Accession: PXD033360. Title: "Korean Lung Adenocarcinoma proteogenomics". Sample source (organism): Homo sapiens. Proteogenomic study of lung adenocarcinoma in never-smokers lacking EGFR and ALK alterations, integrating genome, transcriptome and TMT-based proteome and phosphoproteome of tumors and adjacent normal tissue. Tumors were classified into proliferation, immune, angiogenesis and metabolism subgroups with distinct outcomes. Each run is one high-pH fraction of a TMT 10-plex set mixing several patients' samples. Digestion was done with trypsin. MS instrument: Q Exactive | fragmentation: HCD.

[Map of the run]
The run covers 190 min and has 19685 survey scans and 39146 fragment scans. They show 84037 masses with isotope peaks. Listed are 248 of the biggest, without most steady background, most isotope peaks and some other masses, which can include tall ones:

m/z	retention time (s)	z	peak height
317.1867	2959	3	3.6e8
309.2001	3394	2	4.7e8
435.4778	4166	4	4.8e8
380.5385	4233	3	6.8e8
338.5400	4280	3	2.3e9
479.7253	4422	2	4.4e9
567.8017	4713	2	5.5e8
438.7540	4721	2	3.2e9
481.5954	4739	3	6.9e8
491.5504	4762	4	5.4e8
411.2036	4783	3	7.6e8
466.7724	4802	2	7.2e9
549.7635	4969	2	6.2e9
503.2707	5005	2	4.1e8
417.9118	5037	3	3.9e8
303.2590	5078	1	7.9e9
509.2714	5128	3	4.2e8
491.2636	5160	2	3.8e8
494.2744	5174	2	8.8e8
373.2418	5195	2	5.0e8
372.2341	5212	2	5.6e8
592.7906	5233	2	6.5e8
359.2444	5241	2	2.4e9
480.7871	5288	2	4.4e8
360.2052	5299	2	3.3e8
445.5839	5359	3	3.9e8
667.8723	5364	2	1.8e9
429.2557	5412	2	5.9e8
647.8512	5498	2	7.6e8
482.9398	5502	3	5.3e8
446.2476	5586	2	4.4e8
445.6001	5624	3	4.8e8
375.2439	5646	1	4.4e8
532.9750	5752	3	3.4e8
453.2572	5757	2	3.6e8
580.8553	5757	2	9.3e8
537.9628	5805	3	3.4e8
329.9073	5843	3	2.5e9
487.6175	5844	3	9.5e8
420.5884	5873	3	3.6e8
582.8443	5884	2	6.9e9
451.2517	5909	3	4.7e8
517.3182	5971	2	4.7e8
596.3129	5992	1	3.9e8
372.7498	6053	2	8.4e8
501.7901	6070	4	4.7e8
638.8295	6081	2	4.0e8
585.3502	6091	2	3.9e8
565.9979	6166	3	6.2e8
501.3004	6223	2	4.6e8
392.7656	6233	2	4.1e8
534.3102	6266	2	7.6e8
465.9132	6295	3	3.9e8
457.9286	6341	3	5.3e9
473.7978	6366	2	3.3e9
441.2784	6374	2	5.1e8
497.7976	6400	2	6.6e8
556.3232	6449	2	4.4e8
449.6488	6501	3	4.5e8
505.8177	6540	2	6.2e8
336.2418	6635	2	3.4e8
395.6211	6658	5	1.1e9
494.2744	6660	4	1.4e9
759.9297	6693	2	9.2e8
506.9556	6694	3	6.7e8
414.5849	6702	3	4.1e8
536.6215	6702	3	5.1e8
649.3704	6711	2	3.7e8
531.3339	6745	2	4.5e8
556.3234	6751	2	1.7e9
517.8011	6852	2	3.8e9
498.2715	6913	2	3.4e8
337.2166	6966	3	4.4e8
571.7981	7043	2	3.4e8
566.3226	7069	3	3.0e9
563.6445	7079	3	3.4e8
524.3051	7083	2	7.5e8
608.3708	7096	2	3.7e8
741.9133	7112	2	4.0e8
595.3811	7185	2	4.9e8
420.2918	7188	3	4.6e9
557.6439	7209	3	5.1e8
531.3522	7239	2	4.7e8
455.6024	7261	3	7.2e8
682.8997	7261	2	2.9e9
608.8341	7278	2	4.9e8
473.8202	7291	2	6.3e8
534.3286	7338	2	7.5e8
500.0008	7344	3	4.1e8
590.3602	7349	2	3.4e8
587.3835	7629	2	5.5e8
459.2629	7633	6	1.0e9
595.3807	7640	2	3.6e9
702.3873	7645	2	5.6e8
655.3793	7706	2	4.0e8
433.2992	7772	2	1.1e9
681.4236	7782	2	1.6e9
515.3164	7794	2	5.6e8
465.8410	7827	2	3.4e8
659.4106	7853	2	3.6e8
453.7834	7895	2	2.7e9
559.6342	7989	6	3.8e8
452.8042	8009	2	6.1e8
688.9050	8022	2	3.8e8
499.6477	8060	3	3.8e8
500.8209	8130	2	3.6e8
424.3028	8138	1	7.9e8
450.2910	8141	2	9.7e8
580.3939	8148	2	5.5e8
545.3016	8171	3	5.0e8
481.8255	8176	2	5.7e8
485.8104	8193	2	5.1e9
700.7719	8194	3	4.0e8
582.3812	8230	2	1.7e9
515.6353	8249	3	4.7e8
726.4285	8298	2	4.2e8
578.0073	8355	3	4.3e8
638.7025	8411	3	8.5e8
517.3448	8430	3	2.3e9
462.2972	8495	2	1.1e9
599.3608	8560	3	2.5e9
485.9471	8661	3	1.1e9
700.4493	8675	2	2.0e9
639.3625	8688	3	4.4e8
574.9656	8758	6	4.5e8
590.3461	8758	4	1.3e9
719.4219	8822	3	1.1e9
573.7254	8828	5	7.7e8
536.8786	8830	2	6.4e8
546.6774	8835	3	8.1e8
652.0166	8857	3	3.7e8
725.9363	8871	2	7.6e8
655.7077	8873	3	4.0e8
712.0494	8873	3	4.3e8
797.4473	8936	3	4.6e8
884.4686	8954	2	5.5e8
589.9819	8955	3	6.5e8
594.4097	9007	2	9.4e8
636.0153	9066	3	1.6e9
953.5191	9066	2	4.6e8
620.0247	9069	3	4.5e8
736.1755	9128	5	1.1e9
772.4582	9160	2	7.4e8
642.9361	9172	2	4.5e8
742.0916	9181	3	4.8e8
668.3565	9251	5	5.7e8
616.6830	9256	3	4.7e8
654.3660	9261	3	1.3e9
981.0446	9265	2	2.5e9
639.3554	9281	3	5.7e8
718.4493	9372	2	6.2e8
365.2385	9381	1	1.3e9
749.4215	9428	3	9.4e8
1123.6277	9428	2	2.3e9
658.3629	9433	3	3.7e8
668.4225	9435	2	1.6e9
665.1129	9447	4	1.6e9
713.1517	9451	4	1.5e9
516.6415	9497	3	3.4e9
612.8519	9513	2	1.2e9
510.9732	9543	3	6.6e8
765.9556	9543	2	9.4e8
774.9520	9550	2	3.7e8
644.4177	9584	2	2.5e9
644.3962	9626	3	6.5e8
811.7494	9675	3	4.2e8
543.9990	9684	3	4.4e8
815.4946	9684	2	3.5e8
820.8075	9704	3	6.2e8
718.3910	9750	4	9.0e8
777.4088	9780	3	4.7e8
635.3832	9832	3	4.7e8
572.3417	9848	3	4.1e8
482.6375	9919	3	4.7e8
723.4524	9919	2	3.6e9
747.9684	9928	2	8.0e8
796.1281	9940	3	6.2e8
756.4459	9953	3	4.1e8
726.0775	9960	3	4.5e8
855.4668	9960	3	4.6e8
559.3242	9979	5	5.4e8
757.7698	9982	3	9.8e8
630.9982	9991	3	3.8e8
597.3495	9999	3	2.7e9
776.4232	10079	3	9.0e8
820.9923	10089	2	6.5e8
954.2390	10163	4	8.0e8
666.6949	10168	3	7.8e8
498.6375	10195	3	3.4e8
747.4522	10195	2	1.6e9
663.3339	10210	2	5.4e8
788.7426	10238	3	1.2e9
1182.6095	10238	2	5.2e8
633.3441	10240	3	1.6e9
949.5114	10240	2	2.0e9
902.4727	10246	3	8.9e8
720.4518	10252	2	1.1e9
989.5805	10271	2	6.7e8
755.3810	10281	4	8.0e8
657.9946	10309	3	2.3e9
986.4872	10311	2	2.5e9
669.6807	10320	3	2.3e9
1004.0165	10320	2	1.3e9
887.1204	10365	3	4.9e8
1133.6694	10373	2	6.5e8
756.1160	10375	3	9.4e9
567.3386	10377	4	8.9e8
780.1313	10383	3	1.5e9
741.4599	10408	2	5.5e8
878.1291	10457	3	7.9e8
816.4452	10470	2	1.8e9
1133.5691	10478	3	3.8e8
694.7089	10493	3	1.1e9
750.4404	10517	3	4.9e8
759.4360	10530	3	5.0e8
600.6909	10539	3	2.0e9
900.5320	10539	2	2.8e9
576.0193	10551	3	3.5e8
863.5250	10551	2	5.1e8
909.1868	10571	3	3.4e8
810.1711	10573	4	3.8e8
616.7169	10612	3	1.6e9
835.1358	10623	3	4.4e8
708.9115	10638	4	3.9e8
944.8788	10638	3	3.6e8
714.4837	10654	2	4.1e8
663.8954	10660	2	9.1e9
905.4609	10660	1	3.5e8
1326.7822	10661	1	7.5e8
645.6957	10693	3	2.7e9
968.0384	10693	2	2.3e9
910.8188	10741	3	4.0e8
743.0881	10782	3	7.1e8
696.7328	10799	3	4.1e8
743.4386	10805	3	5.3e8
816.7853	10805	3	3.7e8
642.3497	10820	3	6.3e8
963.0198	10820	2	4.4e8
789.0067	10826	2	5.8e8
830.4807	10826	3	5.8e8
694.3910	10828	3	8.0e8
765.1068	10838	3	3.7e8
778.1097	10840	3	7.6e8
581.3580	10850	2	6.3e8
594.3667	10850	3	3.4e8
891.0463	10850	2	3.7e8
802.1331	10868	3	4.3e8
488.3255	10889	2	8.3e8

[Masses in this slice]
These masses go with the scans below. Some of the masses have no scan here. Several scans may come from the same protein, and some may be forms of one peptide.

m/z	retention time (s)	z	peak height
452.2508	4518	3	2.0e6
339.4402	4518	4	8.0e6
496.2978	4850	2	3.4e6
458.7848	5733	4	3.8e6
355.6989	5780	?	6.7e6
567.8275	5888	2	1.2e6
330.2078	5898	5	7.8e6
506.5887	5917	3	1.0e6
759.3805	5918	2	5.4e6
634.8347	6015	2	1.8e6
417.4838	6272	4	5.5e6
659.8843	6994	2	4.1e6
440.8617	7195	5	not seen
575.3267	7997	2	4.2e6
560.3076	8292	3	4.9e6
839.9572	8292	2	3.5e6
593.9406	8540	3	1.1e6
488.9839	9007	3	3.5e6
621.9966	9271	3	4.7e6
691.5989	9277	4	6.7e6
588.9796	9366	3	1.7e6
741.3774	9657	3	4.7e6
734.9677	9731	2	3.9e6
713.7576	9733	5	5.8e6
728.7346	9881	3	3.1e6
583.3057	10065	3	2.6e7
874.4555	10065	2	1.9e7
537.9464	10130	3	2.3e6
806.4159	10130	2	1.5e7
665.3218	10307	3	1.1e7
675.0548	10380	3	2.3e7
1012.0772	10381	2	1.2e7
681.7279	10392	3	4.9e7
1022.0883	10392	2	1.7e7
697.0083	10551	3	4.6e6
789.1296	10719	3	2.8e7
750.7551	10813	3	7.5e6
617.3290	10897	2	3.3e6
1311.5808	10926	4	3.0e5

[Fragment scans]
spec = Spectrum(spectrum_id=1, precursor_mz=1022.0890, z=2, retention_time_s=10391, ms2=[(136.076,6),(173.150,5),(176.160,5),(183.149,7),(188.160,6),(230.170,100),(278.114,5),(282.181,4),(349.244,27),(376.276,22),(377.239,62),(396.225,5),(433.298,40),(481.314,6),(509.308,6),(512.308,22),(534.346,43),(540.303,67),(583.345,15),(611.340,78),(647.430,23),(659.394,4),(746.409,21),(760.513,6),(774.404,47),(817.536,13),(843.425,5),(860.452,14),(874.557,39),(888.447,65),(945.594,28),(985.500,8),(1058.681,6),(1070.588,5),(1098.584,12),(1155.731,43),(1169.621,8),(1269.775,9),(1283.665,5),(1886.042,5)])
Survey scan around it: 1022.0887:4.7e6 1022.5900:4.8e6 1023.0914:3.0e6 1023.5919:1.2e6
Proposed peptide: (+229.16)-FYAYNPLAGGLLTGK(+229.16), 0.99
Source protein: Aflatoxin B1 aldehyde reductase member 2 (AKR7A2, O43488) (or a close relative)
Peak labels: 376.276 y1+, 433.298 y2+, 534.346 y3+, 647.430 y4+, 760.513 y5+, 817.536 y6+, 874.557 y7+, 945.594 y8+, 1058.681 y9+, 1155.731 y10+, 1269.775 y11+, 377.239 b1+, 540.303 b2+, 611.340 b3+, 774.404 b4+, 888.447 b5+, 985.500 b6+, 1098.584 b7+, 1169.621 b8+, 1283.665 b10+, 349.244 a1+, 512.308 a2+, 583.345 a3+, 746.409 a4+, 860.452 a5+, 1070.588 a7+, 278.114 internal YN, 282.181 internal PLA, 396.225 internal NPLA, 509.308 internal PLAGGL, 136.076 imm(Y), 230.170 cleaved tag

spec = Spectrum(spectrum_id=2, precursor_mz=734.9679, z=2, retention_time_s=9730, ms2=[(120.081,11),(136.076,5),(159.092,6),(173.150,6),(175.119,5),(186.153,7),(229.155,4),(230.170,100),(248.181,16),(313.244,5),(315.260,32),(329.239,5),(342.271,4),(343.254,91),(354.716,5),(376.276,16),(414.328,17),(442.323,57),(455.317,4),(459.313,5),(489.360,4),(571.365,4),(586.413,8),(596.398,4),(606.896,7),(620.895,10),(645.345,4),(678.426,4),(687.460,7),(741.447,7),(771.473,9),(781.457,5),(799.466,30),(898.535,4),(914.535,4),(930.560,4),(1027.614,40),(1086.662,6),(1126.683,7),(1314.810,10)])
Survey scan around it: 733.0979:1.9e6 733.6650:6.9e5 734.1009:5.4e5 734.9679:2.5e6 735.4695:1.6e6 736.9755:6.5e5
Proposed peptide: (+229.16)-LVPGWTK(+229.16)PI, 0.99
Source protein: Isocitrate dehydrogenase [NADP], mitochondrial (IDH2, P48735)
Peak labels: 229.155 y2+, 586.413 y3+, 687.460 y4+, 930.560 y6+, 1027.614 y7+, 1126.683 y8+, 343.254 b1+, 442.323 b2+, 596.398 b4+, 620.895 b7++, 315.260 a1+, 414.328 a2+, 455.317 internal K(+229.16)P, 459.313 internal TK(+229.16), 799.466 internal PGWTK(+229.16), 159.092 imm(W), 230.170 cleaved tag

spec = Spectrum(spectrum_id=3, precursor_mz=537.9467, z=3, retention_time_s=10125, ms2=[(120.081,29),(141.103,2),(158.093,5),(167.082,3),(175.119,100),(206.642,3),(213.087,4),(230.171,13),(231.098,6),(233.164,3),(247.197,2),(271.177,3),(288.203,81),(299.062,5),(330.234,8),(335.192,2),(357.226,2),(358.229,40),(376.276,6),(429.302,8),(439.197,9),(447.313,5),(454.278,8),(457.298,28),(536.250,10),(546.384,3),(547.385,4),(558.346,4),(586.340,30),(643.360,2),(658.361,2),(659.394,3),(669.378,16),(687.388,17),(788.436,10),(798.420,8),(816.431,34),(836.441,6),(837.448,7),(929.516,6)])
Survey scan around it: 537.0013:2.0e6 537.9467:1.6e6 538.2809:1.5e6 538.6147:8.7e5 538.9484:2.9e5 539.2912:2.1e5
Proposed peptide: (+229.16)-QVETELFPC(+47.98)LR, 0.90
Source protein: Aflatoxin B1 aldehyde reductase member 2 (AKR7A2, O43488) (or a close relative)
Peak labels: 175.119 y1+, 288.203 y2+, 439.197 y3+, 536.250 y4+, 358.229 b1+, 457.298 b2+, 586.340 b3+, 687.388 b4+, 816.431 b5+, 929.516 b6+, 158.093 y1-NH3+, 271.177 y2-NH3+, 669.378 b4-H2O+, 798.420 b5-H2O+, 330.234 a1+, 429.302 a2+, 558.346 a3+, 659.394 a4+, 788.436 a5+, 213.087 internal ET-H2O, 231.098 internal ET, 120.081 imm(F), 230.171 cleaved tag

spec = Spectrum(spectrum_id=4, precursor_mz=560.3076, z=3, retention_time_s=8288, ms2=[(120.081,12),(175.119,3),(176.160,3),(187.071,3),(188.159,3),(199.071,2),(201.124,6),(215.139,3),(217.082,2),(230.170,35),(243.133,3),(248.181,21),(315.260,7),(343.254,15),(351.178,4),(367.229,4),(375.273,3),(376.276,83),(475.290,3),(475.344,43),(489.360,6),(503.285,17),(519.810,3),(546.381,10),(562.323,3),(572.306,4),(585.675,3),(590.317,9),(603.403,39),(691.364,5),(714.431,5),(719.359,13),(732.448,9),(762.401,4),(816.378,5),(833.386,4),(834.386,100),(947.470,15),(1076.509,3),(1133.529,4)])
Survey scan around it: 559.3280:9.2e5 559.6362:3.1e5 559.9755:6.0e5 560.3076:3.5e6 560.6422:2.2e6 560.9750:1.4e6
Proposed peptide: (+229.16)-IC(+57.02)SEDLEGAVK(+229.16), 0.99
Source protein: Endosome/lysosome-associated apoptosis and autophagy regulator 1 (ELAPOR1, Q6UXG2)
Peak labels: 376.276 y1+, 475.344 y2+, 546.381 y3+, 603.403 y4+, 732.448 y5+, 343.254 b1+, 503.285 b2+, 590.317 b3+, 719.359 b4+, 834.386 b5+, 947.470 b6+, 1076.509 b7+, 1133.529 b8+, 714.431 y5-H2O+, 572.306 b3-H2O+, 816.378 b5-H2O+, 315.260 a1+, 475.290 a2+, 562.323 a3+, 691.364 a4+, 187.071 internal EG, 199.071 internal SE-H2O, 215.139 internal LE-CO, 217.082 internal SE, 243.133 internal LE, 230.170 cleaved tag

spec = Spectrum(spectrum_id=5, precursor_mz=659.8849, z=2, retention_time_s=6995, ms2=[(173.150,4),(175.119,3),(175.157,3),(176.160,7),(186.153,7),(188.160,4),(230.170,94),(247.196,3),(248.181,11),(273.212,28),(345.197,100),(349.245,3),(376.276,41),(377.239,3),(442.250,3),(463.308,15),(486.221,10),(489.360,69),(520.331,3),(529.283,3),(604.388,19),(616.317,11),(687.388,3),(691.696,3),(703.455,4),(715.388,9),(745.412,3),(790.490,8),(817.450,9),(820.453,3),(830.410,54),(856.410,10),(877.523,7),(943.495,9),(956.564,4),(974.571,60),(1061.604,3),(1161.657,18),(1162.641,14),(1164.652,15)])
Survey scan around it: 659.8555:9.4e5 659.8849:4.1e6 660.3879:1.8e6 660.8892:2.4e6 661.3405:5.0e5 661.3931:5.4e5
Proposed peptide: (+229.16)-DPSSVDIK(+229.16), 0.99
Source protein: Tyrosine-protein phosphatase non-receptor type 1 (PTPN1, P18031)
Peak labels: 376.276 y1+, 489.360 y2+, 604.388 y3+, 703.455 y4+, 790.490 y5+, 877.523 y6+, 974.571 y7+, 345.197 b1+, 442.250 b2+, 529.283 b3+, 616.317 b4+, 715.388 b5+, 830.410 b6+, 943.495 b7+, 956.564 y7-H2O+, 687.388 a5+, 486.221 internal PSSVD, 230.170 cleaved tag

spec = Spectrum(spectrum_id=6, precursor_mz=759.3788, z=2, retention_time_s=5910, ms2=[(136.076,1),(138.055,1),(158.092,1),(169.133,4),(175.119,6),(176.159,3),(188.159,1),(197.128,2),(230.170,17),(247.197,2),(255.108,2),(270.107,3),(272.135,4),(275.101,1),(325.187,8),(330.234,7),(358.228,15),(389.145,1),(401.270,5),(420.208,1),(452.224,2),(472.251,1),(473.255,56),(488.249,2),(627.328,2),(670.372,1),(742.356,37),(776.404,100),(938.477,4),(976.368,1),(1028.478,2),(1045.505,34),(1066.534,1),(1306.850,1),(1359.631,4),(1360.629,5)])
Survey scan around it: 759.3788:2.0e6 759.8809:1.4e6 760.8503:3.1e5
Proposed peptide: (+229.16)-QDPGDPVQYNR, 0.99
Source protein: Melanophilin (MLPH, Q9BV36)
Peak labels: 175.119 y1+, 452.224 y3+, 776.404 y6+, 1045.505 y9+, 358.228 b1+, 473.255 b2+, 627.328 b4+, 742.356 b5+, 938.477 b7+, 1066.534 b8+, 158.092 y1-NH3+, 272.135 y2-NH3+, 1028.478 y9-NH3+, 330.234 a1+, 169.133 internal PV-CO, 197.128 internal PV, 270.107 internal DPG, 325.187 internal PVQ, 488.249 internal PVQY, 136.076 imm(Y), 230.170 cleaved tag

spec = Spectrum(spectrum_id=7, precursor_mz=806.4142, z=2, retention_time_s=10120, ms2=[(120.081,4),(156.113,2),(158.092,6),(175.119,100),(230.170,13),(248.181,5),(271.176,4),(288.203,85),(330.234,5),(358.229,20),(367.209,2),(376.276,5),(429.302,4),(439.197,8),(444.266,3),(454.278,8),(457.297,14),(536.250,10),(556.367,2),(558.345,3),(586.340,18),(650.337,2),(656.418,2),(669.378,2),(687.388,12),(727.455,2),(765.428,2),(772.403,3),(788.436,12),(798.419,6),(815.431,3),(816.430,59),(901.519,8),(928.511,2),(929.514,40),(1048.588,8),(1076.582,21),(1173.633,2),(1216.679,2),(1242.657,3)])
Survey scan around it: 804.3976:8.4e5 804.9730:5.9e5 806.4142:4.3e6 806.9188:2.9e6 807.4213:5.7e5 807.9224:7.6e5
Same neutral mass as scan 3, in a different charge state and at about the same time. The peaks in common include that scan's b3+, b4+, b5+, b6+, y1+, y2+, y3+ and y4+.
Proposed peptide: (+229.16)-QVETELFPC(+47.98)LR, 0.90
Source protein: Aflatoxin B1 aldehyde reductase member 2 (AKR7A2, O43488) (or a close relative)
Peak labels: 175.119 y1+, 288.203 y2+, 439.197 y3+, 536.250 y4+, 358.229 b1+, 457.297 b2+, 586.340 b3+, 687.388 b4+, 816.430 b5+, 929.514 b6+, 1076.582 b7+, 1173.633 b8+, 158.092 y1-NH3+, 271.176 y2-NH3+, 669.378 b4-H2O+, 798.419 b5-H2O+, 330.234 a1+, 429.302 a2+, 558.345 a3+, 788.436 a5+, 901.519 a6+, 1048.588 a7+, 120.081 imm(F), 230.170 cleaved tag

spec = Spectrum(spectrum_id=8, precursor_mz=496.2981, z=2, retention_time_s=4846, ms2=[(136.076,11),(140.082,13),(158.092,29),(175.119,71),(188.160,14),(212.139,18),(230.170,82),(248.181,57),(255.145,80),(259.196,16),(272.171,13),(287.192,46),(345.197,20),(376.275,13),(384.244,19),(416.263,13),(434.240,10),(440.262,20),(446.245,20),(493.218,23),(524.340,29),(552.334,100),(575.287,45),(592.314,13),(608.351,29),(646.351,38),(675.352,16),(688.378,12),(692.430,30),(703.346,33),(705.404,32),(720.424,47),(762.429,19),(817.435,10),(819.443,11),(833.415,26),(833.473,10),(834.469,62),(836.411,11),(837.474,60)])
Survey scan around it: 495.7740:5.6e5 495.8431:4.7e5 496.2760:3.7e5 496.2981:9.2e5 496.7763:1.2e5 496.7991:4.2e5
Proposed peptide: (+229.16)-GPPAPAPR, 0.98
Source protein: Gamma-tubulin complex component 2 (TUBGCP2, Q9BSJ2) (or a close relative)
Peak labels: 175.119 y1+, 272.171 y2+, 440.262 y4+, 608.351 y6+, 705.404 y7+, 287.192 b1+, 384.244 b2+, 552.334 b4+, 720.424 b6+, 158.092 y1-NH3+, 255.145 y2-NH3+, 688.378 y7-NH3+, 259.196 a1+, 524.340 a4+, 692.430 a6+, 434.240 internal PPAPA, 230.170 cleaved tag

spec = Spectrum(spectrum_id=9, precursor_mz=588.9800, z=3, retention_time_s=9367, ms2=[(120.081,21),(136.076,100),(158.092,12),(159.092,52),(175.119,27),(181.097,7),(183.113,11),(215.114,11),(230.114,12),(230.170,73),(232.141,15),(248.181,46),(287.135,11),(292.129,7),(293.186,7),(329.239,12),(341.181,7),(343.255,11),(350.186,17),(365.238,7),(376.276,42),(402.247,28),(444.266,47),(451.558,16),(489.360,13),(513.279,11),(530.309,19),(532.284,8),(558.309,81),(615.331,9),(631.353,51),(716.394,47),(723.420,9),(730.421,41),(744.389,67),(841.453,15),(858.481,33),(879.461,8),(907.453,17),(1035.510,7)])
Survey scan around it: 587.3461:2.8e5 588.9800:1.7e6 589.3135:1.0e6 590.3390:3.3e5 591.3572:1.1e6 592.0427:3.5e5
Proposed peptide: (+229.16)-VDNWYQVTQGIGR, 0.99
Source protein: Apolipoprotein L2 (APOL2, Q9BQE5)
Peak labels: 175.119 y1+, 232.141 y2+, 402.247 y4+, 530.309 y5+, 631.353 y6+, 730.421 y7+, 858.481 y8+, 329.239 b1+, 444.266 b2+, 558.309 b3+, 744.389 b4+, 907.453 b5+, 1035.510 b6+, 158.092 y1-NH3+, 215.114 y2-NH3+, 513.279 y5-NH3+, 841.453 y8-NH3+, 716.394 a4+, 879.461 a5+, 230.114 internal TQ, 287.135 internal TQG, 292.129 internal YQ, 136.076 imm(Y), 159.092 imm(W), 230.170 cleaved tag

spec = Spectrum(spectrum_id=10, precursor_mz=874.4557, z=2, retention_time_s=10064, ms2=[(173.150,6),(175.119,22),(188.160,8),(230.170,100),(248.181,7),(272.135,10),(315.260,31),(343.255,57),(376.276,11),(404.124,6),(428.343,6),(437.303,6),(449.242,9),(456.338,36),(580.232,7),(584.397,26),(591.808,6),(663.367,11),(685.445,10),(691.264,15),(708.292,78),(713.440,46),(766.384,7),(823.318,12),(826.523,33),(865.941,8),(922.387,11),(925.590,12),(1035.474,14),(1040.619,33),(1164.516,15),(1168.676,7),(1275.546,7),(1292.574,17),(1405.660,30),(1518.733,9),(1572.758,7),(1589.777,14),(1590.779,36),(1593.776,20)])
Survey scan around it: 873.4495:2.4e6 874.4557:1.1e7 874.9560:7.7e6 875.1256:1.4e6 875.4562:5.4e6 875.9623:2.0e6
Proposed peptide: (+229.16)-LLQEIVDQC(+57.02)MNR, 0.99
Source protein: Serine palmitoyltransferase 1 (SPTLC1, O15269)
Peak labels: 175.119 y1+, 580.232 y4+, 708.292 y5+, 823.318 y6+, 922.387 y7+, 1035.474 y8+, 1164.516 y9+, 1292.574 y10+, 1405.660 y11+, 343.255 b1+, 456.338 b2+, 584.397 b3+, 713.440 b4+, 826.523 b5+, 925.590 b6+, 1040.619 b7+, 1168.676 b8+, 272.135 y2-NH3+, 691.264 y5-NH3+, 1275.546 y10-NH3+, 315.260 a1+, 428.343 a2+, 685.445 a4+, 865.941 precursor-NH3++, 404.124 internal DQC(+57.02), 230.170 cleaved tag

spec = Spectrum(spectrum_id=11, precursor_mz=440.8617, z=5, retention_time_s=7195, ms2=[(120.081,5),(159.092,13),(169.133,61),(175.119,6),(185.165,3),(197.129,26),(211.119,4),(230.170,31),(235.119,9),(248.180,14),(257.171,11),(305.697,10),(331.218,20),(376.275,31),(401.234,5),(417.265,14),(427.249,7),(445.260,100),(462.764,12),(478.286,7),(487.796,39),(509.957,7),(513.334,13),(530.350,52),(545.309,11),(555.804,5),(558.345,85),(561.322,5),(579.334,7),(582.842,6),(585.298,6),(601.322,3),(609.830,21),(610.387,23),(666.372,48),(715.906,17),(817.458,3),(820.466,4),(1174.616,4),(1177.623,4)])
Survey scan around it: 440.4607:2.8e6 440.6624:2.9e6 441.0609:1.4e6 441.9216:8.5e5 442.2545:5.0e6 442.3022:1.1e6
Proposed peptide: (+229.16)-TNIIPVIEDARHPHK(+229.16) with an M+2 precursor, 0.99
Source protein: rRNA 2'-O-methyltransferase fibrillarin (FBL, P22087)
Peak labels: 376.275 y1+, 513.334 y2+, 257.171 y2++, 610.387 y3+, 305.697 y3++, 487.796 y6++, 545.309 y7++, 609.830 y8++, 666.372 y9++, 715.906 y10++, 509.957 y11+++, 331.218 b1+, 445.260 b2+, 558.345 b3+, 601.322 y8-NH3++, 427.249 b2-H2O+, 417.265 a2+, 530.350 a3+, 169.133 internal PV-CO, 197.129 internal PV, 235.119 internal HP, 230.170 cleaved tag

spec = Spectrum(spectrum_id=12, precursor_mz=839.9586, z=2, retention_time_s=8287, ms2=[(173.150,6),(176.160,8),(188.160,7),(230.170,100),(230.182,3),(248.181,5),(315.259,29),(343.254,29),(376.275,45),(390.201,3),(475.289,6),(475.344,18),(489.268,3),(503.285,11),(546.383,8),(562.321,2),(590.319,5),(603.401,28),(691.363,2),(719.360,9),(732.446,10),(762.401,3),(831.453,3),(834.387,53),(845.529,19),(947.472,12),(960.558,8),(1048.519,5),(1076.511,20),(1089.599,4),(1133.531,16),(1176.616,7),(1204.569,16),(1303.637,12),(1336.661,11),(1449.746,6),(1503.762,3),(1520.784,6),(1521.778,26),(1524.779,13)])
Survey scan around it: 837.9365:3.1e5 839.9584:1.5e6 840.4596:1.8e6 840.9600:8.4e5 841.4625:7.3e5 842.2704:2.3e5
Same neutral mass as scan 4, at another charge and at about the same time. Shared peaks include that scan's b6+, b7+, b8+, y1+, y2+, y3+, y4+ and y5+.
Proposed peptide: (+229.16)-IC(+57.02)SEDLEGAVK(+229.16), 0.99
Source protein: Endosome/lysosome-associated apoptosis and autophagy regulator 1 (ELAPOR1, Q6UXG2)
Peak labels: 376.275 y1+, 475.344 y2+, 546.383 y3+, 603.401 y4+, 732.446 y5+, 845.529 y6+, 960.558 y7+, 1089.599 y8+, 1336.661 y10+, 343.254 b1+, 503.285 b2+, 590.319 b3+, 719.360 b4+, 834.387 b5+, 947.472 b6+, 1076.511 b7+, 1133.531 b8+, 1204.569 b9+, 1303.637 b10+, 315.259 a1+, 475.289 a2+, 562.321 a3+, 691.363 a4+, 1048.519 a7+, 831.453 precursor-NH3++, 230.170 cleaved tag

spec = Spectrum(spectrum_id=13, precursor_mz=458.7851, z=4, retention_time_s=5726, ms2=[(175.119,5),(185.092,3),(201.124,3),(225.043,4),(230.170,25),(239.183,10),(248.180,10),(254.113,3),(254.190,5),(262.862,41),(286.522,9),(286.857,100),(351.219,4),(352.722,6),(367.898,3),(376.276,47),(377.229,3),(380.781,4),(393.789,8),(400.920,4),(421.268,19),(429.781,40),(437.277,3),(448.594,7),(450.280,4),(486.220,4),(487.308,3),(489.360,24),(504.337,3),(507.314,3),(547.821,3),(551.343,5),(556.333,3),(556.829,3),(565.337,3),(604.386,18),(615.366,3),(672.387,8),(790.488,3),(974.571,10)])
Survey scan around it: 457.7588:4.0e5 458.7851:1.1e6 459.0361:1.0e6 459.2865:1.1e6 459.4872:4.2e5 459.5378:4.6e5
Compared with scan 5, this peptide measures about 513.36 Da heavier. Shared peaks include that scan's y1+, y2+, y3+, y5+ and y7+.
Proposed peptide: (+229.16)-RK(+229.16)DPSSVDIK(+229.16), 0.99
Source protein: Tyrosine-protein phosphatase non-receptor type 1 (PTPN1, P18031)
Peak labels: 376.276 y1+, 489.360 y2+, 604.386 y3+, 790.488 y5+, 974.571 y7+, 429.781 b3++, 286.857 b3+++, 565.337 b6++, 377.229 b6+++, 672.387 b8++, 448.594 b8+++, 421.268 b3-NH3++, 556.333 b6-H2O++, 556.829 b6-NH3++, 185.092 internal PS, 486.220 internal PSSVD, 230.170 cleaved tag

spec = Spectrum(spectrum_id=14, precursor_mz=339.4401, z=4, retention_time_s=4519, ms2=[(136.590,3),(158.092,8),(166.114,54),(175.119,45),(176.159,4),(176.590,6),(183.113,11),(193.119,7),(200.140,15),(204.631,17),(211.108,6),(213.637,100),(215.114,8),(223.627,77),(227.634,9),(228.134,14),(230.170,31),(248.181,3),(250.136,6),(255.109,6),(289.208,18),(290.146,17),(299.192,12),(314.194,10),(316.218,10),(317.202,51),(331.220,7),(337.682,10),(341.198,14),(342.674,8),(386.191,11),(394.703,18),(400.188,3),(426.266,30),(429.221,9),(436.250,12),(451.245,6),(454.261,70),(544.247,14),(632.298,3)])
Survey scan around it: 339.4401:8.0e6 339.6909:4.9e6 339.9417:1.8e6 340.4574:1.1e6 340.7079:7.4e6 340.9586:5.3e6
Proposed peptide: (+229.16)-SHLNLDDRR, 0.99
Source protein: Polynucleotide 5'-hydroxyl-kinase NOL9 (NOL9, Q5SY16)
Peak labels: 175.119 y1+, 331.220 y2+, 166.114 y2++, 223.627 y3++, 337.682 y5++, 394.703 y6++, 451.245 y7++, 317.202 b1+, 454.261 b2+, 227.634 b2++, 341.198 b4++, 158.092 y1-NH3+, 314.194 y2-NH3+, 429.221 y3-NH3+, 215.114 y3-NH3++, 544.247 y4-NH3+, 386.191 y6-NH3++, 436.250 b2-H2O+, 289.208 a1+, 426.266 a2+, 200.140 internal LN-CO, 228.134 internal LN, 230.170 cleaved tag

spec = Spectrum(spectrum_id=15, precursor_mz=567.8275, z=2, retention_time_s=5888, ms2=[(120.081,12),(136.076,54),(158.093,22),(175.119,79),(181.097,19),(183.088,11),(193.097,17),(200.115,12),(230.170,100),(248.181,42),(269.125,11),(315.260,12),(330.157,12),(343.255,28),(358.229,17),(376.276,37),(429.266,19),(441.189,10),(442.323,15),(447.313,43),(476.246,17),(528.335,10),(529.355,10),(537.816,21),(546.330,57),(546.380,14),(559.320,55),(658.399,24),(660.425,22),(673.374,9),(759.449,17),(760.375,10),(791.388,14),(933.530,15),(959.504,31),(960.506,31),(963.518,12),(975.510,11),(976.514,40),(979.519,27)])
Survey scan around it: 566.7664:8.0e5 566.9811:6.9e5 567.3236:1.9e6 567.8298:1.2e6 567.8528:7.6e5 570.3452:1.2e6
Proposed peptide: (+229.16)-LVSETAER with an M+1 precursor, 0.90
Source protein: Major facilitator superfamily domain-containing protein 9 (MFSD9, Q8NBP5)
Peak labels: 175.119 y1+, 476.246 y4+, 791.388 y7+, 343.255 b1+, 442.323 b2+, 529.355 b3+, 658.399 b4+, 759.449 b5+, 158.093 y1-NH3+, 315.260 a1+, 230.170 cleaved tag

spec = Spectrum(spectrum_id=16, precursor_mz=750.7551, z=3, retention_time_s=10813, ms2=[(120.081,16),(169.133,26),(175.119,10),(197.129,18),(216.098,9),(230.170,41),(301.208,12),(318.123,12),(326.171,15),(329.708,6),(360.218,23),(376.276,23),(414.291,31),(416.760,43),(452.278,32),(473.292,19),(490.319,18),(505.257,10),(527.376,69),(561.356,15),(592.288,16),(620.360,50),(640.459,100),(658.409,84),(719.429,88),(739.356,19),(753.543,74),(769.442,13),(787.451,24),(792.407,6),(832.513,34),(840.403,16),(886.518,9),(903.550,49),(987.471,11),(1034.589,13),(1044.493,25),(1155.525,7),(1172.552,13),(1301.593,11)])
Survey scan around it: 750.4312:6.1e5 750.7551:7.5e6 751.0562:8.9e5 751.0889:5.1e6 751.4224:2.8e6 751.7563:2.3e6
Proposed peptide: (+229.16)-ALLLLPVEQGFTFSGIC(+57.02)R, 0.99
Source protein: Polynucleotide 5'-hydroxyl-kinase NOL9 (NOL9, Q5SY16)
Peak labels: 175.119 y1+, 505.257 y4+, 592.288 y5+, 739.356 y6+, 840.403 y7+, 987.471 y8+, 1044.493 y9+, 1172.552 y10+, 1301.593 y11+, 301.208 b1+, 414.291 b2+, 527.376 b3+, 640.459 b4+, 753.543 b5+, 318.123 y2-NH3+, 1155.525 y10-NH3+, 169.133 internal PV-CO, 197.129 internal PV, 326.171 internal PVE, 120.081 imm(F), 230.170 cleaved tag
Another precursor seems to contribute: (+229.16)-TAAFVLAMLSQVEPANK(+229.16), 3+, precursor 750.10. Ions: 376.276 y1+, 473.292 b3+, 490.319 y2+, 561.356 y3+, 620.360 b4+, 658.409 y4+, 719.429 b5+, 787.451 y5+, 832.513 b6+, 886.518 y6+, 903.550 b7+, 1034.589 b8+

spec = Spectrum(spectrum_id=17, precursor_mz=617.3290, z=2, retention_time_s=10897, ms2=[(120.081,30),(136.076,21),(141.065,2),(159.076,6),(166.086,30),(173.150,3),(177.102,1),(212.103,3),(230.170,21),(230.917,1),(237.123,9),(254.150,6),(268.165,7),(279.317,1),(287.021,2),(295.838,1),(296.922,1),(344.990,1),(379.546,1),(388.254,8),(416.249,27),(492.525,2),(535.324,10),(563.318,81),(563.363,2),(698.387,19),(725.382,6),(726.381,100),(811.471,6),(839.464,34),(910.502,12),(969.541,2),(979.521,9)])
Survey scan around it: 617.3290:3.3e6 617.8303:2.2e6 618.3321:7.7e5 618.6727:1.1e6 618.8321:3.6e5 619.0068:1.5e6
Proposed peptide: (+229.16)-WFYIASAF, 0.99
Source protein: Alpha-1-acid glycoprotein 1 (ORM1, P02763) (or a close relative)
Peak labels: 166.086 y1+, 237.123 y2+, 416.249 b1+, 563.318 b2+, 726.381 b3+, 839.464 b4+, 910.502 b5+, 979.521 b6-H2O+, 388.254 a1+, 535.324 a2+, 698.387 a3+, 811.471 a4+, 141.065 internal AS-H2O, 159.076 internal AS, 120.081 imm(F), 136.076 imm(Y), 230.170 cleaved tag

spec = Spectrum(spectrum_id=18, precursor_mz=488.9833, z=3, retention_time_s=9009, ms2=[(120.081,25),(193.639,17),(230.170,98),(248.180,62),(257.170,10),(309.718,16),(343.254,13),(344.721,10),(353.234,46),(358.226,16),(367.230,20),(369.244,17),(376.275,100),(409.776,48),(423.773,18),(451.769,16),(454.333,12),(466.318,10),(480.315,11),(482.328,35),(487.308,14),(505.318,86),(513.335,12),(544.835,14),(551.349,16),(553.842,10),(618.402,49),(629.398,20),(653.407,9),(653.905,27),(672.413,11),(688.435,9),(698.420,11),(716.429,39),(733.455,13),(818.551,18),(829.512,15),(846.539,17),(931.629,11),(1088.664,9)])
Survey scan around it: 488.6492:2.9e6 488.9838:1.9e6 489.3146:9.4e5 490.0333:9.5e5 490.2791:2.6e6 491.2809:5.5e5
Proposed peptide: (+229.16)-RIFSLLEK(+229.16) with an M+1 precursor, 0.99
Source protein: WD repeat-containing protein 19 (WDR19, Q8NEZ3)
Peak labels: 376.275 y1+, 505.318 y2+, 618.402 y3+, 193.639 b1++, 733.455 b4+, 367.230 b4++, 846.539 b5+, 423.773 b5++, 480.315 b6++, 1088.664 b7+, 544.835 b7++, 487.308 y2-H2O+, 482.328 b2-NH3+, 629.398 b3-NH3+, 716.429 b4-NH3+, 358.226 b4-H2O++, 829.512 b5-NH3+, 120.081 imm(F), 230.170 cleaved tag

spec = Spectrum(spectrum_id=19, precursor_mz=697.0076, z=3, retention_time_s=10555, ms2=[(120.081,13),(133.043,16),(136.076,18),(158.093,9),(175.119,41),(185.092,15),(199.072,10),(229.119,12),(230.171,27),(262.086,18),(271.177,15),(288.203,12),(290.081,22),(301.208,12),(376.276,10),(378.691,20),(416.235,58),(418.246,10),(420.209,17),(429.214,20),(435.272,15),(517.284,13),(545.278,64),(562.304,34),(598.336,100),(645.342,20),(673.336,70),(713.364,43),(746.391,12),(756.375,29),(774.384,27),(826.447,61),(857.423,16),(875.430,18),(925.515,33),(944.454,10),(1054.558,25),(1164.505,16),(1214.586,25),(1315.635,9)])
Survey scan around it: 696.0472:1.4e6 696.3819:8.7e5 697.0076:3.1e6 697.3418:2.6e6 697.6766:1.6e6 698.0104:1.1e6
Proposed peptide: (+229.16)-ADEQTTC(+57.02)EVLDYFLR, 0.99
Source protein: Integrator complex subunit 1 (INTS1, Q8N201)
Peak labels: 175.119 y1+, 288.203 y2+, 435.272 y3+, 598.336 y4+, 713.364 y5+, 826.447 y6+, 925.515 y7+, 1054.558 y8+, 1214.586 y9+, 1315.635 y10+, 301.208 b1+, 416.235 b2+, 545.278 b3+, 673.336 b4+, 774.384 b5+, 875.430 b6+, 1164.505 b8+, 158.093 y1-NH3+, 271.177 y2-NH3+, 418.246 y3-NH3+, 756.375 b5-H2O+, 857.423 b6-H2O+, 517.284 a3+, 645.342 a4+, 746.391 a5+, 229.119 internal EV, 262.086 internal TC(+57.02), 290.081 internal C(+57.02)E, 120.081 imm(F), 133.043 imm(C(cam)), 136.076 imm(Y), 230.171 cleaved tag

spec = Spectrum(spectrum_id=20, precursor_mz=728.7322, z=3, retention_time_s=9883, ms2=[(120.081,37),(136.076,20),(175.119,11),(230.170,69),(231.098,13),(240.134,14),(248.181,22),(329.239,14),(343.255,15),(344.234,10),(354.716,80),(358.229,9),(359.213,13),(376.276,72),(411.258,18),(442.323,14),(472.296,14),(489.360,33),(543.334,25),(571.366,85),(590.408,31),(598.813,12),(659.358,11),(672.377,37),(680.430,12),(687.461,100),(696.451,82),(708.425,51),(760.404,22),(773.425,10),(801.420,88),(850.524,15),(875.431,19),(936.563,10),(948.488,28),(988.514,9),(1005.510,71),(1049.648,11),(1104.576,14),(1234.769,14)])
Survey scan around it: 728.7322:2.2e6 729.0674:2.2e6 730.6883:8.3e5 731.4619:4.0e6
Proposed peptide: (+229.16)-ELAEEFGVTEYPTLK(+229.16), 0.99
Source protein: Protein disulfide-isomerase A2 (PDIA2, Q13087)
Peak labels: 376.276 y1+, 489.360 y2+, 590.408 y3+, 687.461 y4+, 344.234 y4++, 850.524 y5+, 359.213 b1+, 472.296 b2+, 543.334 b3+, 672.377 b4+, 801.420 b5+, 948.488 b6+, 1005.510 b7+, 1104.576 b8+, 773.425 a5+, 231.098 internal TE, 120.081 imm(F), 136.076 imm(Y), 230.170 cleaved tag

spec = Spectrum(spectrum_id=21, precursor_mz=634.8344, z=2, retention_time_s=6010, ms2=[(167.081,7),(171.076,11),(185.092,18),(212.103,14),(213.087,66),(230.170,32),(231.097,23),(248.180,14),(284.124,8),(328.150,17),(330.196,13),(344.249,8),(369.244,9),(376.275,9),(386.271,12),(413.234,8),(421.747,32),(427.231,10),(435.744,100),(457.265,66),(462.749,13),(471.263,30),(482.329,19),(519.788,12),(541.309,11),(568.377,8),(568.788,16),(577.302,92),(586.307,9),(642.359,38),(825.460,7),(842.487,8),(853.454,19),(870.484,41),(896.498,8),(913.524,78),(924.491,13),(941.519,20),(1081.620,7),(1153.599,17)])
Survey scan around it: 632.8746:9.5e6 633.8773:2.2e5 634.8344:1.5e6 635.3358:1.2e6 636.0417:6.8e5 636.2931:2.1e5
Proposed peptide: (+229.16)-RIC(+57.02)PNAPDP, 0.98
Source protein: B-cell CLL/lymphoma 7 protein family member C (BCL7C, Q8WUZ0)
Peak labels: 231.097 y2+, 328.150 y3+, 386.271 b1+, 870.484 b5+, 435.744 b5++, 941.519 b6+, 471.263 b6++, 519.788 b7++, 1153.599 b8+, 577.302 b8++, 213.087 y2-H2O+, 482.329 b2-NH3+, 642.359 b3-NH3+, 853.454 b5-NH3+, 427.231 b5-NH3++, 924.491 b6-NH3+, 462.749 b6-NH3++, 568.788 b8-NH3++, 842.487 a5+, 913.524 a6+, 212.103 internal PN, 284.124 internal APD, 230.170 cleaved tag

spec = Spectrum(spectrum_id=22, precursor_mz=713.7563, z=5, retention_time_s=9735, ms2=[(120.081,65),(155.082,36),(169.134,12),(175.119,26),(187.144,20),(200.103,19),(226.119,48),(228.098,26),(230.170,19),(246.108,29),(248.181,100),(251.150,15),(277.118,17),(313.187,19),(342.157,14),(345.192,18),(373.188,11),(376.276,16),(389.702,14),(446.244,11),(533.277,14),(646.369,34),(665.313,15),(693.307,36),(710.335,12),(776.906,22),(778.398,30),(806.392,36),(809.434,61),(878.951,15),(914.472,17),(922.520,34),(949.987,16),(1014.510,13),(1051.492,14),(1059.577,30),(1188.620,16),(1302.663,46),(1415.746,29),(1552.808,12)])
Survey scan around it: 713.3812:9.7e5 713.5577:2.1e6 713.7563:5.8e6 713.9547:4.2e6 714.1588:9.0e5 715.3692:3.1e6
Proposed peptide: (+229.16)-SGTIC(+57.02)SSELPGAFEAAGFHLNEHLYNMIIR with an M+1 precursor, 0.90
Source protein: Calpain small subunit 1 (CAPNS1, P04632)
Peak labels: 175.119 y1+, 646.369 y5+, 809.434 y6+, 922.520 y7+, 1059.577 y8+, 1188.620 y9+, 1302.663 y10+, 1415.746 y11+, 1552.808 y12+, 776.906 y12++, 878.951 y14++, 914.472 y15++, 949.987 y16++, 1014.510 y17++, 1051.492 b8+, 155.082 internal PG, 200.103 internal AAG, 226.119 internal PGA, 251.150 internal HL, 277.118 internal FE, 342.157 internal GFH, 373.188 internal PGAF, 120.081 imm(F), 230.170 cleaved tag

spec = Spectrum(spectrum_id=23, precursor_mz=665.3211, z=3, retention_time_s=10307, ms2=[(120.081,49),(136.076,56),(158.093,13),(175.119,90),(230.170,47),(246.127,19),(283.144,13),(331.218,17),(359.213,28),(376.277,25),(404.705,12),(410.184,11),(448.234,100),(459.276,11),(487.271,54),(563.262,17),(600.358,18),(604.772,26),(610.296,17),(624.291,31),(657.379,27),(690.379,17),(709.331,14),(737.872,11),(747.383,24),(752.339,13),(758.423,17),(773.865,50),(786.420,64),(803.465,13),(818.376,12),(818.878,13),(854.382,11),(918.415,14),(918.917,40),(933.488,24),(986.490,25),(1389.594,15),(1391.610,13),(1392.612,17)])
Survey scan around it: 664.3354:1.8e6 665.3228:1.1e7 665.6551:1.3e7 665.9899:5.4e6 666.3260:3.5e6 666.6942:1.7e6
Proposed peptide: (+229.16)-EQLGEFYEALDC(+57.02)LR, carrying a sodium ion in place of a proton (+21.982 Da) at an undetermined site, 0.90
Source protein: Alpha-1-acid glycoprotein 1 (ORM1, P02763)
Peak labels: 175.119 y1+, 448.234 y3+, 563.262 y4+, 747.383 y6+, 604.772 y9++, 818.376 y13++, 359.213 b1+, 487.271 b2+, 600.358 b3+, 657.379 b4+, 786.420 b5+, 933.488 b6+, 158.093 y1-NH3+, 331.218 a1+, 459.276 a2+, 758.423 a5+, 120.081 imm(F), 136.076 imm(Y), 230.170 cleaved tag, 818.878 y13++ iso1

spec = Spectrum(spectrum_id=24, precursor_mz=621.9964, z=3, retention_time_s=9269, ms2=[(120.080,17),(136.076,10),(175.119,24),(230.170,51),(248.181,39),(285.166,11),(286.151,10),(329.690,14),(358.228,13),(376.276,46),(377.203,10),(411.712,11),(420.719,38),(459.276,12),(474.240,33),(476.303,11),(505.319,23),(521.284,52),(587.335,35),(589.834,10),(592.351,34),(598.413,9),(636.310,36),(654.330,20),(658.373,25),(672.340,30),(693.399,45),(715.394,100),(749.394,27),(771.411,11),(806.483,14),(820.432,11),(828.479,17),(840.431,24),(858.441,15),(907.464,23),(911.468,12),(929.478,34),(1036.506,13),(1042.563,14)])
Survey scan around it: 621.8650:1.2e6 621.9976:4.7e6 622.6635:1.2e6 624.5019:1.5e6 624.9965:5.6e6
Proposed peptide: (+229.16)-QTQAGLESAIDAFQR, 0.99
Source protein: Rhophilin-2 (RHPN2, Q8IUC4)
Peak labels: 175.119 y1+, 521.284 y4+, 636.310 y5+, 749.394 y6+, 820.432 y7+, 907.464 y8+, 1036.506 y9+, 358.228 b1+, 459.276 b2+, 587.335 b3+, 658.373 b4+, 715.394 b5+, 828.479 b6+, 285.166 y2-H2O+, 286.151 y2-NH3+, 120.080 imm(F), 230.170 cleaved tag

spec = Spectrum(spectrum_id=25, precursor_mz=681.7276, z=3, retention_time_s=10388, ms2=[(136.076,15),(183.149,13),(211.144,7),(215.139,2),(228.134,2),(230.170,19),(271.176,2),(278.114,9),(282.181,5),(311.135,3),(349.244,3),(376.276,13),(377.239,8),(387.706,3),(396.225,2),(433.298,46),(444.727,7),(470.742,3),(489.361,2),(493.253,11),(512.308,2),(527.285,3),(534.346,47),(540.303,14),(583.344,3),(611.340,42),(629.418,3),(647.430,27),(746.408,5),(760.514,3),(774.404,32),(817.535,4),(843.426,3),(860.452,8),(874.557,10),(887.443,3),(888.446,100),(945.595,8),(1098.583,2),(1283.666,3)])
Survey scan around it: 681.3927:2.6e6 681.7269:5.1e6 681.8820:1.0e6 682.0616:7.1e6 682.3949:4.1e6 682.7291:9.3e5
The same neutral mass as scan 1, in a different charge state and at about the same time. Recurring here: scan 1's y1+, y2+, y3+, y4+, y5+, y6+, y7+ and y8+.
Proposed peptide: (+229.16)-FYAYNPLAGGLLTGK(+229.16), 0.99
Source protein: Aflatoxin B1 aldehyde reductase member 2 (AKR7A2, O43488) (or a close relative)
Peak labels: 376.276 y1+, 433.298 y2+, 534.346 y3+, 647.430 y4+, 760.514 y5+, 817.535 y6+, 874.557 y7+, 945.595 y8+, 377.239 b1+, 540.303 b2+, 611.340 b3+, 774.404 b4+, 888.446 b5+, 1098.583 b7+, 1283.666 b10+, 629.418 y4-H2O+, 349.244 a1+, 512.308 a2+, 583.344 a3+, 746.408 a4+, 860.452 a5+, 183.149 internal PL-CO, 211.144 internal PL, 215.139 internal LT, 228.134 internal GGL, 278.114 internal YN, 282.181 internal PLA, 396.225 internal NPLA, 136.076 imm(Y), 230.170 cleaved tag

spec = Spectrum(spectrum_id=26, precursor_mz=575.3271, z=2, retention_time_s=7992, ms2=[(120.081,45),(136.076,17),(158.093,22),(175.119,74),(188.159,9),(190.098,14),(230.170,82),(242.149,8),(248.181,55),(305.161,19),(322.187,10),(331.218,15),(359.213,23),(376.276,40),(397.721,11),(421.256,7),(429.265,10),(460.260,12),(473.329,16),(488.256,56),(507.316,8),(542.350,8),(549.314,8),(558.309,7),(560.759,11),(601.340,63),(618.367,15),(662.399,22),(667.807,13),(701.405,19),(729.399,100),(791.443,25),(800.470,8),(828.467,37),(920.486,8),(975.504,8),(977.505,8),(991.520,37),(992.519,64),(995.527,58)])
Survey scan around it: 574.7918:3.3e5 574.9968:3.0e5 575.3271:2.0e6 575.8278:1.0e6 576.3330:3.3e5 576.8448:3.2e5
Proposed peptide: (+229.16)-EELQVFR, 0.99
Source protein: pre-mRNA 3' end processing protein WDR33 (WDR33, Q9C0J8)
Peak labels: 175.119 y1+, 322.187 y2+, 421.256 y3+, 549.314 y4+, 662.399 y5+, 791.443 y6+, 359.213 b1+, 488.256 b2+, 601.340 b3+, 729.399 b4+, 828.467 b5+, 158.093 y1-NH3+, 305.161 y2-NH3+, 331.218 a1+, 460.260 a2+, 701.405 a4+, 800.470 a5+, 242.149 internal LQ, 120.081 imm(F), 230.170 cleaved tag

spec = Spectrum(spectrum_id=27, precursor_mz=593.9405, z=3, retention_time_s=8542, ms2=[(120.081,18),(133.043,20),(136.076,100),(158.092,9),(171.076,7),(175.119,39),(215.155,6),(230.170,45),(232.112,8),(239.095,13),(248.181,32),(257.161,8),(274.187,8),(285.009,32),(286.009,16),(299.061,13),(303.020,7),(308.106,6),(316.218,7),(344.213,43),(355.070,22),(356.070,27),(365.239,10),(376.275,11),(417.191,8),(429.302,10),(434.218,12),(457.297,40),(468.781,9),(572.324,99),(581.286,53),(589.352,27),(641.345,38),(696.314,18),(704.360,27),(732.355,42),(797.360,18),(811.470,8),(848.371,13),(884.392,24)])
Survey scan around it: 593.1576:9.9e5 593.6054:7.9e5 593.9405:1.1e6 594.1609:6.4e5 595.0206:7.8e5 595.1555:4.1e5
Proposed peptide: (+229.16)-NIDC(+57.02)YSTDFC(+57.02)VR with an M+1 precursor, 0.99
Source protein: Membrane-bound acylglycerophosphatidylinositol O-acyltransferase MBOAT7 (MBOAT7, Q96N66)
Peak labels: 175.119 y1+, 274.187 y2+, 434.218 y3+, 581.286 y4+, 696.314 y5+, 797.360 y6+, 884.392 y7+, 344.213 b1+, 457.297 b2+, 572.324 b3+, 732.355 b4+, 158.092 y1-NH3+, 257.161 y2-NH3+, 417.191 y3-NH3+, 316.218 a1+, 429.302 a2+, 704.360 a4+, 308.106 internal FC(+57.02), 120.081 imm(F), 133.043 imm(C(cam)), 136.076 imm(Y), 230.170 cleaved tag

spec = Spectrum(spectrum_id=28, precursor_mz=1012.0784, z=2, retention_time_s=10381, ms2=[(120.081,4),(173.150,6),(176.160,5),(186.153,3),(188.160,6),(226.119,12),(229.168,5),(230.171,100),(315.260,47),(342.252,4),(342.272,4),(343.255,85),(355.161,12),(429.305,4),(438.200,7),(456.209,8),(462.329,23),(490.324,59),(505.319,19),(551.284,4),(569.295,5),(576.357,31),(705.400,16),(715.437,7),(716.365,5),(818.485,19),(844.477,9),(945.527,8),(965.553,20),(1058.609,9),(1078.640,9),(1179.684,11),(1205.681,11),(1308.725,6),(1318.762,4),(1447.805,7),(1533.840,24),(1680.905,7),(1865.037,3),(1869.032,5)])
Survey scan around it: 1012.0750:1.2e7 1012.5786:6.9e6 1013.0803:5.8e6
Proposed peptide: (+229.16)-LFPQETLFLEAK(+229.16)E, 0.99
Source protein: FAS-associated factor 1 (FAF1, Q9UNN5)
Peak labels: 505.319 y2+, 576.357 y3+, 705.400 y4+, 818.485 y5+, 965.553 y6+, 1078.640 y7+, 1179.684 y8+, 1308.725 y9+, 1533.840 y11+, 1680.905 y12+, 343.255 b1+, 490.324 b2+, 715.437 b4+, 844.477 b5+, 945.527 b6+, 1058.609 b7+, 1205.681 b8+, 1318.762 b9+, 1447.805 b10+, 315.260 a1+, 462.329 a2+, 226.119 internal PQ, 355.161 internal PQE, 429.305 internal AK(+229.16), 456.209 internal PQET, 569.295 internal PQETL, 716.365 internal PQETLF, 120.081 imm(F), 230.171 cleaved tag

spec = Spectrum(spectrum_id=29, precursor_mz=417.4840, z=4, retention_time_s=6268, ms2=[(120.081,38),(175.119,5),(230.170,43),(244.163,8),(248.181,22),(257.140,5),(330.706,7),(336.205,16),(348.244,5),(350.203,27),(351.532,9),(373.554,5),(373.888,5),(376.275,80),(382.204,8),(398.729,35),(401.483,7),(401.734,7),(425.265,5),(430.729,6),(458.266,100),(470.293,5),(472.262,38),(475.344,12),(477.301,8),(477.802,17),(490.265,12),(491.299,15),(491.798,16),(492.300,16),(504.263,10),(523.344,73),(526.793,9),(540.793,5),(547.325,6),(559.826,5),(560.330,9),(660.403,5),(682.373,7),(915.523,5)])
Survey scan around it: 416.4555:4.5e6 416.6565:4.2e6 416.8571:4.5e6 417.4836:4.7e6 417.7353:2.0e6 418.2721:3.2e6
Proposed peptide: (+229.16)-TRM(+15.99)EPFHFK(+229.16), 0.99
Source protein: Plasma protease C1 inhibitor (SERPING1, P05155)
Peak labels: 376.275 y1+, 523.344 y2+, 660.403 y3+, 330.706 y3++, 244.163 b2++, 382.204 b4++, 430.729 b5++, 504.263 b6++, 470.293 b2-NH3+, 401.483 precursor-CH4SO++++, 120.081 imm(F), 230.170 cleaved tag, 401.734 precursor-CH4SO++++ iso1

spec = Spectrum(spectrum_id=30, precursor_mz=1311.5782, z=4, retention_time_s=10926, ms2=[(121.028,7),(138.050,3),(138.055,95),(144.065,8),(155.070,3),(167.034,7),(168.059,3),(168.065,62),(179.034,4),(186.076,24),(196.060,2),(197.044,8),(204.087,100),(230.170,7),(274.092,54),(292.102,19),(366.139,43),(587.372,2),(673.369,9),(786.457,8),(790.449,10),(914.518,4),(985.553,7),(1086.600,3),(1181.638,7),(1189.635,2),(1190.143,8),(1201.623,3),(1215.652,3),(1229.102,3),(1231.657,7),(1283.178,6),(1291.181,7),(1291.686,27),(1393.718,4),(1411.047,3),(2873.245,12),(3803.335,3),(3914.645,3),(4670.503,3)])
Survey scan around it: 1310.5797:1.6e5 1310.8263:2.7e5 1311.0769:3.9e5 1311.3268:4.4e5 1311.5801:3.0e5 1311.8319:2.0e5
Proposed peptide: (+229.16)-SVQEIQATFFYFTPNK(+229.16), glycosylated (about 2864 Da of glycan, composition uncertain), taking the precursor as the M+1 isotope peak, 0.90
Source protein: Alpha-1-acid glycoprotein 1 (ORM1, P02763) (or a close relative)
Peak labels: 587.372 y3+, 673.369 b4+, 786.457 b5+, 914.518 b6+, 985.553 b7+, 1086.600 b8+, 1215.652 b9-H2O+, 138.055 ox HexNAc fragment, 144.065 ox HexNAc fragment, 168.065 ox HexNAc-2H2O, 186.076 ox HexNAc-H2O, 204.087 ox HexNAc, 366.139 ox HexHexNAc, 1189.635 Y0++, 1291.181 Y1++, 230.170 cleaved tag

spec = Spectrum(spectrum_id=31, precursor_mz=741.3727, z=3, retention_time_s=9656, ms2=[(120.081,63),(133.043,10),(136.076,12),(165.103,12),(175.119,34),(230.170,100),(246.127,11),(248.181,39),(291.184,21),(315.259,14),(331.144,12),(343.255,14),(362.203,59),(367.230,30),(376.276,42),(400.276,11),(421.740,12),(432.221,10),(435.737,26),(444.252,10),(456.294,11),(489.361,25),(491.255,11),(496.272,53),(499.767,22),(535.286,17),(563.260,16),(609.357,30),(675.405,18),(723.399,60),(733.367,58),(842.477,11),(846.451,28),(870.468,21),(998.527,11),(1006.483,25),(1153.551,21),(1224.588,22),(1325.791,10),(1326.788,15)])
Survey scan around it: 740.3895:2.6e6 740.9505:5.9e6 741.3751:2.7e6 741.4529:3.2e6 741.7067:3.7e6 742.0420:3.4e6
Proposed peptide: (+229.16)-HEINFQAFC(+57.02)LGLMQER, 0.99
Source protein: Integrator complex subunit 1 (INTS1, Q8N201)
Peak labels: 175.119 y1+, 432.221 y3+, 563.260 y4+, 733.367 y6+, 846.451 y7+, 1006.483 y8+, 1153.551 y9+, 1224.588 y10+, 367.230 b1+, 496.272 b2+, 609.357 b3+, 723.399 b4+, 362.203 b4++, 870.468 b5+, 435.737 b5++, 998.527 b6+, 499.767 b6++, 535.286 b7++, 491.255 b6-NH3++, 842.477 a5+, 331.144 internal C(+57.02)LG, 120.081 imm(F), 133.043 imm(C(cam)), 230.170 cleaved tag

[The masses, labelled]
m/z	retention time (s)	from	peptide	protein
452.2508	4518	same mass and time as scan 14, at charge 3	(+229.16)-SHLNLDDRR	NOL9
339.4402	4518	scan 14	(+229.16)-SHLNLDDRR	NOL9
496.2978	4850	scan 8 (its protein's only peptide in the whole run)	(+229.16)-GPPAPAPR	TUBGCP2 (or a close relative) (rests on one peptide)
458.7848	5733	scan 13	(+229.16)-RK(+229.16)DPSSVDIK(+229.16)	PTPN1
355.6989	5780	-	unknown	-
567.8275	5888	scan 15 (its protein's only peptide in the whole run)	(+229.16)-LVSETAER with an M+1 precursor	MFSD9 (rests on one peptide)
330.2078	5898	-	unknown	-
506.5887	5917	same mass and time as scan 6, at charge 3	(+229.16)-QDPGDPVQYNR	MLPH
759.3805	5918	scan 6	(+229.16)-QDPGDPVQYNR	MLPH
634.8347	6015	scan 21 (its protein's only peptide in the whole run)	(+229.16)-RIC(+57.02)PNAPDP	BCL7C (rests on one peptide)
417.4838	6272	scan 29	(+229.16)-TRM(+15.99)EPFHFK(+229.16)	SERPING1
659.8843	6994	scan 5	(+229.16)-DPSSVDIK(+229.16)	PTPN1
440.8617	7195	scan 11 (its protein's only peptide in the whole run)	(+229.16)-TNIIPVIEDARHPHK(+229.16) with an M+2 precursor	FBL (rests on one peptide)
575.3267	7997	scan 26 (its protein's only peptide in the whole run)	(+229.16)-EELQVFR	WDR33 (rests on one peptide)
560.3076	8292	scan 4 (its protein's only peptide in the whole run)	(+229.16)-IC(+57.02)SEDLEGAVK(+229.16)	ELAPOR1 (rests on one peptide)
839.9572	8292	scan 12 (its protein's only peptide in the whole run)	(+229.16)-IC(+57.02)SEDLEGAVK(+229.16)	ELAPOR1 (rests on one peptide)
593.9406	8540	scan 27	(+229.16)-NIDC(+57.02)YSTDFC(+57.02)VR with an M+1 precursor	MBOAT7
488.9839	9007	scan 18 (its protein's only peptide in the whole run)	(+229.16)-RIFSLLEK(+229.16) with an M+1 precursor	WDR19 (rests on one peptide)
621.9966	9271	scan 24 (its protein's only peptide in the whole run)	(+229.16)-QTQAGLESAIDAFQR	RHPN2 (rests on one peptide)
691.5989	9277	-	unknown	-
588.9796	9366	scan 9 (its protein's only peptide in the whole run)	(+229.16)-VDNWYQVTQGIGR	APOL2 (rests on one peptide)
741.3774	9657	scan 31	(+229.16)-HEINFQAFC(+57.02)LGLMQER	INTS1
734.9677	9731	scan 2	(+229.16)-LVPGWTK(+229.16)PI	IDH2
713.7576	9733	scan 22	(+229.16)-SGTIC(+57.02)SSELPGAFEAAGFHLNEHLYNMIIR with an M+1 precursor	CAPNS1
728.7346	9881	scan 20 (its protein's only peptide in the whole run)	(+229.16)-ELAEEFGVTEYPTLK(+229.16)	PDIA2 (rests on one peptide)
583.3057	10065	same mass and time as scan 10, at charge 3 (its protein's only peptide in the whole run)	(+229.16)-LLQEIVDQC(+57.02)MNR	SPTLC1 (rests on one peptide)
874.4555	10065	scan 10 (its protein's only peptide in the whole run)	(+229.16)-LLQEIVDQC(+57.02)MNR	SPTLC1 (rests on one peptide)
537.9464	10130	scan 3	(+229.16)-QVETELFPC(+47.98)LR	AKR7A2 (or a close relative)
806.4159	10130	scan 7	(+229.16)-QVETELFPC(+47.98)LR	AKR7A2 (or a close relative)
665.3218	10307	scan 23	(+229.16)-EQLGEFYEALDC(+57.02)LR + a sodium ion in place of a proton (+21.982 Da) (site open)	ORM1
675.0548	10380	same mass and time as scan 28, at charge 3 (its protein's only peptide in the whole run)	(+229.16)-LFPQETLFLEAK(+229.16)E	FAF1 (rests on one peptide)
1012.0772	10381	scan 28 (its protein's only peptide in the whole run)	(+229.16)-LFPQETLFLEAK(+229.16)E	FAF1 (rests on one peptide)
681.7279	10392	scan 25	(+229.16)-FYAYNPLAGGLLTGK(+229.16)	AKR7A2 (or a close relative)
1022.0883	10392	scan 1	(+229.16)-FYAYNPLAGGLLTGK(+229.16)	AKR7A2 (or a close relative)
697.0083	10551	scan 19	(+229.16)-ADEQTTC(+57.02)EVLDYFLR	INTS1
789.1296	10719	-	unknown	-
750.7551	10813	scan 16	(+229.16)-ALLLLPVEQGFTFSGIC(+57.02)R	NOL9
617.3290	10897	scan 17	(+229.16)-WFYIASAF	ORM1 (or a close relative)
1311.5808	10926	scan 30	(+229.16)-SVQEIQATFFYFTPNK(+229.16) with an N-glycan of about 2864 Da, composition not settled, taking the precursor as the M+1 isotope peak	ORM1 (or a close relative)

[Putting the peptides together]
- Scans 1, 3, 7 and 25: 2 peptides of Aflatoxin B1 aldehyde reductase member 2 (AKR7A2, O43488). These scans cover residues 206-216 and 222-236 of its 359 residues. Each could also come from a close relative.
- Scans 5 and 13: 2 peptides of Tyrosine-protein phosphatase non-receptor type 1 (PTPN1, P18031). These scans cover residues 238-247 of its 435 residues.
- Scans 14 and 16: 2 peptides of Polynucleotide 5'-hydroxyl-kinase NOL9 (NOL9, Q5SY16). These scans cover residues 124-141 and 201-209 of its 702 residues.
- Scans 17, 23 and 30: 3 peptides of Alpha-1-acid glycoprotein 1 (ORM1, P02763). These scans cover residues 43-50, 58-73 and 154-167 of its 201 residues. 2 of the peptides could also come from a close relative.
- Scans 19 and 31: 2 peptides of Integrator complex subunit 1 (INTS1, Q8N201). These scans cover residues 508-523 and 963-977 of its 2190 residues.